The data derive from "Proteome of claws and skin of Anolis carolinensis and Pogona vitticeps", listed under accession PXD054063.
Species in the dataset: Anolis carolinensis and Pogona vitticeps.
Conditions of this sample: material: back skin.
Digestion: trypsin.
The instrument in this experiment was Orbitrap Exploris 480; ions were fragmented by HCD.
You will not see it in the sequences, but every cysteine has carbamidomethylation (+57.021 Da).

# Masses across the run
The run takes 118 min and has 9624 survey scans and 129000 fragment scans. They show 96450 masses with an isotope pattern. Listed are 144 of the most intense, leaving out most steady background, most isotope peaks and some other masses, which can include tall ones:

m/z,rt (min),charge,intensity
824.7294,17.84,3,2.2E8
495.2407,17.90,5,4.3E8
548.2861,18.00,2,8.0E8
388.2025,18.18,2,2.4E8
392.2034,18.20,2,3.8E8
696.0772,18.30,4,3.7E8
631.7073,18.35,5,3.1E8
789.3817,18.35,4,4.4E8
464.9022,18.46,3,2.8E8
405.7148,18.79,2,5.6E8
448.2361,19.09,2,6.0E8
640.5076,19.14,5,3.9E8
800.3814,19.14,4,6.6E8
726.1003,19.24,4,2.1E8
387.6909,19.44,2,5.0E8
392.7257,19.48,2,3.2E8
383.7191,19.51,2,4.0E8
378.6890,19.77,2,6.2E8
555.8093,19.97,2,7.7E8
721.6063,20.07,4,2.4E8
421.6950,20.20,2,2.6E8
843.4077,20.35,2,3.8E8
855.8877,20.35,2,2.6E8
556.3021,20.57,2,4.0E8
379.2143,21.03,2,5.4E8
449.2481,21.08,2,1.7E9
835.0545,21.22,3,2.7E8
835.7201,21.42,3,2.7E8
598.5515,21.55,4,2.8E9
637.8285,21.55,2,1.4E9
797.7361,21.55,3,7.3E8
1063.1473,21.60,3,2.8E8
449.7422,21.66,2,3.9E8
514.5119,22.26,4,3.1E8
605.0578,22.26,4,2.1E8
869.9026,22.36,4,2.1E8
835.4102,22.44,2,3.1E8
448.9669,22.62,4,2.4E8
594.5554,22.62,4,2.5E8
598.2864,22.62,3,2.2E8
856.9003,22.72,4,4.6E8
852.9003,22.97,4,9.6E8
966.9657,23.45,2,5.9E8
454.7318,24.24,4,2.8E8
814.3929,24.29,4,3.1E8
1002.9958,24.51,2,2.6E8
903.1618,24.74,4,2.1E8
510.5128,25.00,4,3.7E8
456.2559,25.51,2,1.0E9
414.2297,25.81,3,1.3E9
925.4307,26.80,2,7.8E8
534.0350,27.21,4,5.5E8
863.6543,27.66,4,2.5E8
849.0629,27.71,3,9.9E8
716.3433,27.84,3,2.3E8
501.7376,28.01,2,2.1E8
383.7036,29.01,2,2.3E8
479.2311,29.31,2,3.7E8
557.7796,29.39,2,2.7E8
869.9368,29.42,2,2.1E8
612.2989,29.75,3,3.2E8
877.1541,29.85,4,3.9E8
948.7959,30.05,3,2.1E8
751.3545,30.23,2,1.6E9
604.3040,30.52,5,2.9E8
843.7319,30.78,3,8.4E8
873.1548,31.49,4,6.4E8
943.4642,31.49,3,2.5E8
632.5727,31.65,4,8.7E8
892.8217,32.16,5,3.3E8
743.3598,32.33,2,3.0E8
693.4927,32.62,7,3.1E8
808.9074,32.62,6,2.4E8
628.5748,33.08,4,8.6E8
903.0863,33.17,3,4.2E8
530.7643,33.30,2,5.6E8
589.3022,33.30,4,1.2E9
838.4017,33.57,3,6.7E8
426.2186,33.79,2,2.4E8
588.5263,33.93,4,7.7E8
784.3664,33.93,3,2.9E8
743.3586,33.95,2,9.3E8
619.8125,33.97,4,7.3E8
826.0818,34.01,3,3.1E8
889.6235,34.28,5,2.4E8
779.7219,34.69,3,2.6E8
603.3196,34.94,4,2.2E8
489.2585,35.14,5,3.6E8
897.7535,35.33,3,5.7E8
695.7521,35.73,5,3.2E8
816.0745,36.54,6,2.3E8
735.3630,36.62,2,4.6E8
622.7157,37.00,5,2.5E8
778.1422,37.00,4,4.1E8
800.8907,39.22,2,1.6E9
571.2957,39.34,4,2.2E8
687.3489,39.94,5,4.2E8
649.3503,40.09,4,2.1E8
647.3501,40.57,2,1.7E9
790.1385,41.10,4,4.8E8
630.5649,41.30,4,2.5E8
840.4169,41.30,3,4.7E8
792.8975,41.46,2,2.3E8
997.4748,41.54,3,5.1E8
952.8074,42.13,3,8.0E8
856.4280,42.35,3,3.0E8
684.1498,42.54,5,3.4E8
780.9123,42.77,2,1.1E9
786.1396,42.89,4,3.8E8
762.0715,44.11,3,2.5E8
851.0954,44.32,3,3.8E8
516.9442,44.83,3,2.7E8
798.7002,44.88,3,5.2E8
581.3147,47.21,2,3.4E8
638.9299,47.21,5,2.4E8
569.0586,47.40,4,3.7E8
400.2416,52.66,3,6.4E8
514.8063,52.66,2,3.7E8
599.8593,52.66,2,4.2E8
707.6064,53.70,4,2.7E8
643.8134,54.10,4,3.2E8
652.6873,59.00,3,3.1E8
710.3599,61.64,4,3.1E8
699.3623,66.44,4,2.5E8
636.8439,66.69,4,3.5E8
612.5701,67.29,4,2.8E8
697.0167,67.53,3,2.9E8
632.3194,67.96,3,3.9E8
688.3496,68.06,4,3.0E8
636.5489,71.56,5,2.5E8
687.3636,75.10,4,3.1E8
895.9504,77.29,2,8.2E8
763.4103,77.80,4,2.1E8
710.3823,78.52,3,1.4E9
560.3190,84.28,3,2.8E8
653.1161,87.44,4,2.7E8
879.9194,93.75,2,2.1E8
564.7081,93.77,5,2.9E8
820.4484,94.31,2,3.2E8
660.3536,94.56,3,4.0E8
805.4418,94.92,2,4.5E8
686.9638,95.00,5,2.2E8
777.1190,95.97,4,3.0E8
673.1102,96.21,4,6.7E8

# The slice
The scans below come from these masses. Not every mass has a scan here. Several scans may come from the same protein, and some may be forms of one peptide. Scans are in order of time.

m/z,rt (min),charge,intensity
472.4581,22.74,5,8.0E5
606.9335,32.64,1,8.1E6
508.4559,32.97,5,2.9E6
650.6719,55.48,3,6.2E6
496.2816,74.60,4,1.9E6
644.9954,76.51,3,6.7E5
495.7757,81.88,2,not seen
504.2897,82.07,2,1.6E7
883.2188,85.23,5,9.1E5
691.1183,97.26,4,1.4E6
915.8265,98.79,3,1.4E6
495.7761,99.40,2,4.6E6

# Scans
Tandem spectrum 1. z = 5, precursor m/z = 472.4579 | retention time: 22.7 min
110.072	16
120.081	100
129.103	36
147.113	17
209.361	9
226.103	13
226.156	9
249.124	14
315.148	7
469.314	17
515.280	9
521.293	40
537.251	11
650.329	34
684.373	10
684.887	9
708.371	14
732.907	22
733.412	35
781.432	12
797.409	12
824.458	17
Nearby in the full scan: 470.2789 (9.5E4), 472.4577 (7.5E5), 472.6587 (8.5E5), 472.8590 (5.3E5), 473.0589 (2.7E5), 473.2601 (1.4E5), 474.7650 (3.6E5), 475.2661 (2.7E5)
Peak annotations:
immonium F 120.081
y14(3+) 521.293
y1-H2O 129.103
y13(2+) M+1 733.412
y13(2+) 732.907
y4 469.314
y7 824.458
y1 147.113
immonium H 110.072
a2 249.124
y14(2+) 781.432
b7 797.409
y12(2+) 684.373
int(KP) 226.156
Peptide: FEAHAQIPPSEAKKPEEPPKK
Chance of being right: 0.90
From: Heat shock protein beta-1 (HSPB1, A0A6J0UIY8)

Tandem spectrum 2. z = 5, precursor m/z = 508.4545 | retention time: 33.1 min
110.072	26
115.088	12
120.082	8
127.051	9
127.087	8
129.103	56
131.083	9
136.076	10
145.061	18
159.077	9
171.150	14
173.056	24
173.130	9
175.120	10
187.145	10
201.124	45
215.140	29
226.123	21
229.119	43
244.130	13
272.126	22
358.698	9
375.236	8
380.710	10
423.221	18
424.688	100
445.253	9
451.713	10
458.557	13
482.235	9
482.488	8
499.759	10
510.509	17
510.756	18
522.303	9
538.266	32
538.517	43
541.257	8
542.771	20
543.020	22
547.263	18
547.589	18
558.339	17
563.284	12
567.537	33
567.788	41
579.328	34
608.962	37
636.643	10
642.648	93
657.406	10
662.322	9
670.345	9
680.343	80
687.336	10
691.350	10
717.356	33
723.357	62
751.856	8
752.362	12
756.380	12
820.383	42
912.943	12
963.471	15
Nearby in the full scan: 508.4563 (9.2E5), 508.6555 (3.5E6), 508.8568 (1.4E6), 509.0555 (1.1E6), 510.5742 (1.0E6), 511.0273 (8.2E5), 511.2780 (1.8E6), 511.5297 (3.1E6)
Peak annotations:
y16(3+) 642.648
y17(3+) 680.343
y18(3+) 723.357
int(IS) 201.124
int(VE) 229.119
y13(2+) 820.383
y15(3+) 608.962
y5 579.328
b13-NH3(2+) 717.356
int(IT) 215.140
immonium H 110.072
b2 173.056
b3 272.126
y13(3+) 547.263
a2 145.061
y7(2+) 423.221
y16(2+) 963.471
y11(3+) 458.557
a3 244.130
y12(2+) M+1 752.362
y15(2+) 912.943
y19(3+) 756.380
y11(2+) 687.336
y1 175.120
int(IT-CO) 187.145
int(IS-CO) 173.130
int(TG-CO) 131.083
y4 522.303
y6(2+) 358.698
int(TG) 159.077
immonium F 120.082
y12(2+) 751.856
y3 375.236
Peptide: DGVVEITGKHEERQDEHGFISR
Chance of being right: 0.99
From: Heat shock protein beta-1 (HSPB1, A0A6J0UIY8)

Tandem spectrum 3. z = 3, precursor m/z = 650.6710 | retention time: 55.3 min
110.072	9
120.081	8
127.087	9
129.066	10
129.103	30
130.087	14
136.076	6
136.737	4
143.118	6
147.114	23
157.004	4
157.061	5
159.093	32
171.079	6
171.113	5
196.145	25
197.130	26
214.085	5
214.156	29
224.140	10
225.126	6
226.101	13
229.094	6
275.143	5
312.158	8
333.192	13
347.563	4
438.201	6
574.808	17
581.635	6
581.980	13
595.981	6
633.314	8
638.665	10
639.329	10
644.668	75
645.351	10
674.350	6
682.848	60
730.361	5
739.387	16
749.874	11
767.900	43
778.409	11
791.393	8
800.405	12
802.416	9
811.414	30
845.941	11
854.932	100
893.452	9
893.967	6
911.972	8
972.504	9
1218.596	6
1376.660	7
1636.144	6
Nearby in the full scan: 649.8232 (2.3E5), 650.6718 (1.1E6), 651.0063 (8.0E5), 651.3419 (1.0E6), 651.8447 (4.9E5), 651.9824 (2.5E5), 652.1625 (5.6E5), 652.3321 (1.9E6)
Peak annotations:
y15(2+) 854.932
parent-H2O(3+) 644.668
y11(2+) 682.848
y13(2+) 767.900
immonium W 159.093
y1-H2O 129.103
y14(2+) 811.414
a2 214.156
y1 147.114
y9(2+) 574.808
y12(2+) 739.387
y1-NH3 130.087
y2 333.192
b15-H2O(2+) 800.405
b14-H2O(2+) 749.874
y10(2+) 639.329
b2-H2O 224.140
y14-H2O(2+) 802.416
b16-H2O(2+) 893.452
b3-NH3 312.158
b2-NH3 225.126
int(GI-CO) 143.118
int(GI) 171.113
Peptide: QLSSGISEIRQTSETWK
Chance of being right: 0.99
From: Heat shock protein beta-1 (HSPB1, A0A6J0UIY8)

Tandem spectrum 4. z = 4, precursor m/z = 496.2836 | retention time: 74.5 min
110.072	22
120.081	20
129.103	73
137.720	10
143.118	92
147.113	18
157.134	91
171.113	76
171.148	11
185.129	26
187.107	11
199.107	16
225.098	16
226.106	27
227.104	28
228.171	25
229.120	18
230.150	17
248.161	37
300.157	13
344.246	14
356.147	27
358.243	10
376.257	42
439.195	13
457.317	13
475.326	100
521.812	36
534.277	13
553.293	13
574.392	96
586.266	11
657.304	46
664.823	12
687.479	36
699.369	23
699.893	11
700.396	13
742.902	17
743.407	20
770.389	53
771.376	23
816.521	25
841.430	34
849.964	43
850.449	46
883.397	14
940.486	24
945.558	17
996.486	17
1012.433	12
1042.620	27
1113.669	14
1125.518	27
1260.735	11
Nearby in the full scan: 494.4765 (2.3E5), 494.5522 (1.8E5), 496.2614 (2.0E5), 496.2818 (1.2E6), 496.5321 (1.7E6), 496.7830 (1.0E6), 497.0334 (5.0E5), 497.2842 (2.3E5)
Peak annotations:
y4 475.326
y5 574.392
a2 143.118
int(AL-CO) 157.134
b2 171.113
y1-H2O 129.103
y15(2+) 849.964
y3 376.257
y2 248.161
y6 687.479
y9(2+) 521.812
int(PE) 227.104
y9 1042.620
int(PEE) 356.147
int(AL) 185.129
y7 816.521
int(VK) 228.171
b9 940.486
immonium H 110.072
y13(2+) M+1 743.407
immonium F 120.081
y1 147.113
int(LD) 229.120
y2-H2O 230.150
y8 945.558
y13(2+) 742.902
int(PE-CO) 199.107
int(SH) 225.098
y10 1113.669
y6(2+) 344.246
int(DVSH) 439.195
int(ALD) 300.157
y4-H2O 457.317
y11 1260.735
int(VS) 187.107
y3-H2O 358.243
Peptide: VALDVSHFAPEELVVKTK
Chance of being right: 0.99
From: Heat shock protein beta-1 (HSPB1, A0A6J0UIY8)

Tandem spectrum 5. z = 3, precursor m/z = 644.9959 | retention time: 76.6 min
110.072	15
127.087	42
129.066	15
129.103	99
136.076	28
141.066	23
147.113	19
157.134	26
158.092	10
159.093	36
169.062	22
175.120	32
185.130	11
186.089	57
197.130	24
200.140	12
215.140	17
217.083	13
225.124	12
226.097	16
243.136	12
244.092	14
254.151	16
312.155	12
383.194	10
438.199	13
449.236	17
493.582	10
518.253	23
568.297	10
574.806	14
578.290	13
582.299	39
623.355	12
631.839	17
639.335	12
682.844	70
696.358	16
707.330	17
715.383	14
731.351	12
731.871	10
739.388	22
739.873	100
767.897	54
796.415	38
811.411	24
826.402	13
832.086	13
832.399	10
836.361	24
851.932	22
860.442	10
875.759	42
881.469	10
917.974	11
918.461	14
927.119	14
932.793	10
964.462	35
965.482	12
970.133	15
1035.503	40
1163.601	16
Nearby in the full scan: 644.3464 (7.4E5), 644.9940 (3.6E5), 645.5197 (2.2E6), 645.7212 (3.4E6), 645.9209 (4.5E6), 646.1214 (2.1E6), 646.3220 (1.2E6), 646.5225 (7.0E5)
Compared with scan 3, this peptide measures about 17.03 Da lighter. Shared peaks include scan 3's y1, y9(2+), y10(2+), y11(2+), y12(2+), y13(2+) and y14(2+).
Peak annotations:
y1-H2O 129.103
y11(2+) 682.844
y13(2+) 767.897
immonium W 159.093
y14(2+) 811.411
a2 197.130
y12(2+) 739.388
y1 147.113
y9(2+) 574.806
b5-H2O 438.199
b3 312.155
b2 225.124
y10(2+) 639.335
Peptide: (pyro)-QLSSGISEIRQTSETWK
Chance of being right: 0.99
From: Heat shock protein beta-1 (HSPB1, A0A6J0UIY8)

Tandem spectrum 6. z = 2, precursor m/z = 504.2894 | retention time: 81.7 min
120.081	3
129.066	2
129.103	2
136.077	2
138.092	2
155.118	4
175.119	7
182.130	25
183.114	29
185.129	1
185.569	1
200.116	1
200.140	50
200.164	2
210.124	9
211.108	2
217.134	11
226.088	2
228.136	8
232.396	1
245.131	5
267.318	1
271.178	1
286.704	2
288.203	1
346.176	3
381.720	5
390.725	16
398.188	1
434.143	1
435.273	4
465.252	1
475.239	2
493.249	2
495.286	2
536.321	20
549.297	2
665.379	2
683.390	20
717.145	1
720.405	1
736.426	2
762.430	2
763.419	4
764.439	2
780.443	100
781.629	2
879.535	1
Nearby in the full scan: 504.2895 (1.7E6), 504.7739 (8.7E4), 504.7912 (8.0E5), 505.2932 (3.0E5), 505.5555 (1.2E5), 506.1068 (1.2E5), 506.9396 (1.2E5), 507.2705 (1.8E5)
Peak annotations:
y6 780.443
a2 200.140
y5 683.390
y4 536.321
y6(2+) 390.725
int(PF-CO) 217.134
b2-H2O 210.124
b2 228.136
y1 175.119
y6-H2O(2+) 381.720
int(PF) 245.131
y3 435.273
y6-NH3 763.419
int(PFT) 346.176
immonium F 120.081
y5-H2O 665.379
y6-H2O 762.430
b2-NH3 211.108
int(PFTF) 493.249
parent-H2O(2+) 495.286
y2-NH3 271.178
y2 288.203
Peptide: QVPFTFLR
Chance of being right: 0.99
From: Heat shock protein beta-1 (HSPB1, A0A6J0UIY8)

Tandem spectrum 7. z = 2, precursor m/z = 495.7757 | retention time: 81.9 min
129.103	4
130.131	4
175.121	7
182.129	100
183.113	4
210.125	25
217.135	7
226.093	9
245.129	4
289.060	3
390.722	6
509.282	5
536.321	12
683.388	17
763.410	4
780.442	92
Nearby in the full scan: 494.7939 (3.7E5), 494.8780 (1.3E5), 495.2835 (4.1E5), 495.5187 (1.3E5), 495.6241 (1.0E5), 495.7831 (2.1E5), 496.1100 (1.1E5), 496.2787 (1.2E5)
Relative to scan 6, this peptide measures about 17.03 Da lighter. The peaks in common include scan 6's y1, y4, y5, y6 and y6(2+).
Peak annotations:
y6 780.442
y5 683.388
y4 536.321
y1 175.121
int(PF-CO) 217.135
y6(2+) 390.722
a2 183.113
y6-NH3 763.410
int(PF) 245.129
Peptide: (pyro)-QVPFTFLR
Chance of being right: 0.99
From: Heat shock protein beta-1 (HSPB1, A0A6J0UIY8)

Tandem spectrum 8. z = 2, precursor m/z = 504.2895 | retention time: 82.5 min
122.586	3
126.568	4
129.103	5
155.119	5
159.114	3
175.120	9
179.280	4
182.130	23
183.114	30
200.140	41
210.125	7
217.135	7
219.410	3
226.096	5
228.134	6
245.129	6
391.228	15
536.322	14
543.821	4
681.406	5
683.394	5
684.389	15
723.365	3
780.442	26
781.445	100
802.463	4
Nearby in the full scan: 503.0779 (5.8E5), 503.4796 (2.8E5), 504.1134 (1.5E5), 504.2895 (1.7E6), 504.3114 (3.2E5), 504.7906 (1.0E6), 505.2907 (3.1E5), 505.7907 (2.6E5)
The same precursor as scan 6. Shared peaks include scan 6's b2, y1, y4, y5 and y6.
Peak annotations:
a2 200.140
y6 780.442
y4 536.322
y1 175.120
b2-H2O 210.125
b2 228.134
y5 683.394
Peptide: QVPFTFLR
Chance of being right: 0.98
From: Heat shock protein beta-1 (HSPB1, A0A6J0UIY8)

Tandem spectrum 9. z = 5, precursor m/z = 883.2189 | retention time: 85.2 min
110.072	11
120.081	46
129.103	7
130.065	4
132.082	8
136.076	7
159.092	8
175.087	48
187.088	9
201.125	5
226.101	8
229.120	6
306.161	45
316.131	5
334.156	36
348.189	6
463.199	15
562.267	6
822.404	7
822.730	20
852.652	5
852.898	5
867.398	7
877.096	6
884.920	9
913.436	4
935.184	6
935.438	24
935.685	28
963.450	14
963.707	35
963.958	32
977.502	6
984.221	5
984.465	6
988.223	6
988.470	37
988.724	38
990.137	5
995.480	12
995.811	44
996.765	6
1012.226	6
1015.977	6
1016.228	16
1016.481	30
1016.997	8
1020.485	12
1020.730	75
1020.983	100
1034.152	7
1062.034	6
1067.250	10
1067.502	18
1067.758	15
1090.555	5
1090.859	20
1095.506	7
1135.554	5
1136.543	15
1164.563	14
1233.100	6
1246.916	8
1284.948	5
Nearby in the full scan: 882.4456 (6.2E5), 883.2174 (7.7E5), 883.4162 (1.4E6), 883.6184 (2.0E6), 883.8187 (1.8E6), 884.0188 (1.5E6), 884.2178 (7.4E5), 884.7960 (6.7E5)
Peak annotations:
immonium F 120.081
a2 306.161
b2 334.156
b3 463.199
y21(2+) 1164.563
y27(3+) 995.480
immonium H 110.072
immonium W 159.092
immonium Y 136.076
y1-H2O 129.103
y22(3+) 822.404
y22(2+) 1233.100
y17(2+) 977.502
y4 348.189
b4 562.267
Peptide: FWEVISDEHGIDPTGTYHGDSDLQLERINVYYNEASGGK
Chance of being right: 0.60
From: Tubulin beta chain (TUBB4A, A0A6J0VDX6), if the peptide is right

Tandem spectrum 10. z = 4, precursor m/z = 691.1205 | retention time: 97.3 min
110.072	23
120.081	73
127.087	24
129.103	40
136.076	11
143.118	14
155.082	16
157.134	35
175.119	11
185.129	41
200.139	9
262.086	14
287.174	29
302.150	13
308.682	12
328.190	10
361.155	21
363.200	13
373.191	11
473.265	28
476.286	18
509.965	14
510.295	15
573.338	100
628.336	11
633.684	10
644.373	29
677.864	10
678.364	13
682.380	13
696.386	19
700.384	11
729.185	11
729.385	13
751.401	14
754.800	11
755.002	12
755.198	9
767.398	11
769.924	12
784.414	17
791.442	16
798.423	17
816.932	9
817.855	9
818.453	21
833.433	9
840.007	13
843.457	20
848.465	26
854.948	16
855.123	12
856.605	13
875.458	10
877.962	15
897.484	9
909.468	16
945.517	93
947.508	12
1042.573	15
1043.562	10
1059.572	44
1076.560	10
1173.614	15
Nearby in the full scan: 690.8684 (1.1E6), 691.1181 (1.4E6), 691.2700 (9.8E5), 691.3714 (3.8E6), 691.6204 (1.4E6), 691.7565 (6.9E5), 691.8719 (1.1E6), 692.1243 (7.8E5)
Peak annotations:
y5 573.338
y9 945.517
immonium F 120.081
y18(2+) 1059.572
b2 185.129
a2 157.134
y5(2+) 287.174
y6 644.373
y9(2+) 473.265
y8 848.465
int(PG-CO) 127.087
immonium H 110.072
int(VNM(ox)) 361.155
b14(2+) 843.457
b12(2+) 696.386
y4 476.286
y7 791.442
int(PG) 155.082
y20-H2O(2+) 1173.614
int(NM(ox)) 262.086
int(PGF) 302.150
y3 363.200
b13(2+) 769.924
y1 175.119
int(PGFA) 373.191
y10 1076.560
Peptide: LAVNM(ox)VPFPRLHFFMPGFAPLTSR
Chance of being right: 0.99
From: Tubulin beta chain (TUBB4A, A0A6J0VDX6)

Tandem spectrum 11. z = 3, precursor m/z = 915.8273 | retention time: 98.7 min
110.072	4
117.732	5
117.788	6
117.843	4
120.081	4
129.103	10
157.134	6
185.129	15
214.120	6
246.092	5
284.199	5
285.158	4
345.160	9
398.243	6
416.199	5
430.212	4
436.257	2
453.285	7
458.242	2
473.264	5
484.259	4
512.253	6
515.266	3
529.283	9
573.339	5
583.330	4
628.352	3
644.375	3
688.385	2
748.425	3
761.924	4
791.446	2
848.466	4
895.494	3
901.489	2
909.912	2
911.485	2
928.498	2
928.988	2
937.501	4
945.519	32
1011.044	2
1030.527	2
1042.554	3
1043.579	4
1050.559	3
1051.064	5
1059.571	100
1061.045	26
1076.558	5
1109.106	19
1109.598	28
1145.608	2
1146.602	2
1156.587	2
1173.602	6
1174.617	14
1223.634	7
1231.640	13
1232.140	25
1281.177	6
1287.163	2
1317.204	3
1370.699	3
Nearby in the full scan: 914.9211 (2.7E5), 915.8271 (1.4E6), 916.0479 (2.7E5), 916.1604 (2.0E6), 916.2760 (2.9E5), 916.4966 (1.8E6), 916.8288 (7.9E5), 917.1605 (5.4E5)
Relative to scan 10, the neutral mass is about 15.99 Da lighter. Shared peaks include that scan's y5, y6, y7, y8, y9, y9(2+), y10 and y18(2+). Moved by the same mass, divided by the ion's charge: scan 10's b12(2+) to 688.385, b13(2+) to 761.924.
Peak annotations:
y18(2+) 1059.571
y9 945.519
y19(2+) M+1 1109.598
y21(2+) M+1 1232.140
y19(2+) 1109.106
b2 185.129
y20(2+) 1174.617
y21(2+) 1231.640
int(VNM) 345.160
b5 529.283
y11 1223.634
int(VN) 214.120
b5-NH3 512.253
b4 398.243
a2 157.134
y22(2+) 1281.177
y10 1076.558
y18-H2O(2+) M+1 1051.064
int(NM) 246.092
y9(2+) 473.264
y5 573.339
b3 284.199
int(AVNM) 416.199
y16(2+) 937.501
int(PGFAPL) 583.330
b13(2+) 761.924
y8 848.466
int(AVN) 285.158
immonium H 110.072
immonium F 120.081
int(PFPRLH) 748.425
b18-H2O(2+) 1042.554
y18-H2O(2+) 1050.559
b6 628.352
y6 644.375
y12 1370.699
y9-NH3 928.498
y16-NH3(2+) 928.988
y7 791.446
y17(2+) 1011.044
b12(2+) 688.385
Peptide: LAVNMVPFPRLHFFMPGFAPLTSR
Chance of being right: 0.99
From: Tubulin beta chain (TUBB4A, A0A6J0VDX6)

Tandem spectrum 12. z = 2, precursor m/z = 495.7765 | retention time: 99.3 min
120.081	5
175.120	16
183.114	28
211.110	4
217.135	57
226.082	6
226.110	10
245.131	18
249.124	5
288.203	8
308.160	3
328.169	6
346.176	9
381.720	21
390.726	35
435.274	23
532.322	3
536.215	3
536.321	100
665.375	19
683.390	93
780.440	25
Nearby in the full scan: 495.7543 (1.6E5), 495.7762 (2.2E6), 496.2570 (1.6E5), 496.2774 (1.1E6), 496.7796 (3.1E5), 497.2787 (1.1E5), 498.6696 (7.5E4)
The same precursor as scan 7, but 17 min later. Shared peaks include that scan's y1, y4, y5, y6 and y6(2+).
Peak annotations:
y4 536.321
y5 683.390
int(PF-CO) 217.135
y6(2+) 390.726
a2 183.114
y6 780.440
y3 435.274
y6-H2O(2+) 381.720
y5-H2O 665.375
int(PF) 245.131
y1 175.120
int(PFT) 346.176
y2 288.203
int(PFT-H2O) 328.169
immonium F 120.081
int(FT) 249.124
b2 211.110
b3 308.160
Peptide: (pyro)-QVPFTFLR
Chance of being right: 0.99
From: Heat shock protein beta-1 (HSPB1, A0A6J0UIY8)

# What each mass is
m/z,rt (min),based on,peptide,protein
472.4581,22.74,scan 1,FEAHAQIPPSEAKKPEEPPKK,HSPB1
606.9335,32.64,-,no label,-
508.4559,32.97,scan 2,DGVVEITGKHEERQDEHGFISR,HSPB1
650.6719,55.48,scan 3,QLSSGISEIRQTSETWK,HSPB1
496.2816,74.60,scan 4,VALDVSHFAPEELVVKTK,HSPB1
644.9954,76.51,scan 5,(pyro)-QLSSGISEIRQTSETWK,HSPB1
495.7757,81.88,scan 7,(pyro)-QVPFTFLR,HSPB1
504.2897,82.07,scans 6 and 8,QVPFTFLR,HSPB1
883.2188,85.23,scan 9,FWEVISDEHGIDPTGTYHGDSDLQLERINVYYNEASGGK (uncertain),"TUBB4A, if the peptide is right"
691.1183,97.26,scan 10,LAVNM(ox)VPFPRLHFFMPGFAPLTSR,TUBB4A
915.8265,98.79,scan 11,LAVNMVPFPRLHFFMPGFAPLTSR,TUBB4A
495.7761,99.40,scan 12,(pyro)-QVPFTFLR,HSPB1

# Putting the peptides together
- Scans 1, 2, 3, 4, 5, 6, 7, 8 and 12: 5 peptides of Heat shock protein beta-1 (HSPB1, A0A6J0UIY8). These scans cover residues 5-12, 89-145 and 194-214 of its 214 residues.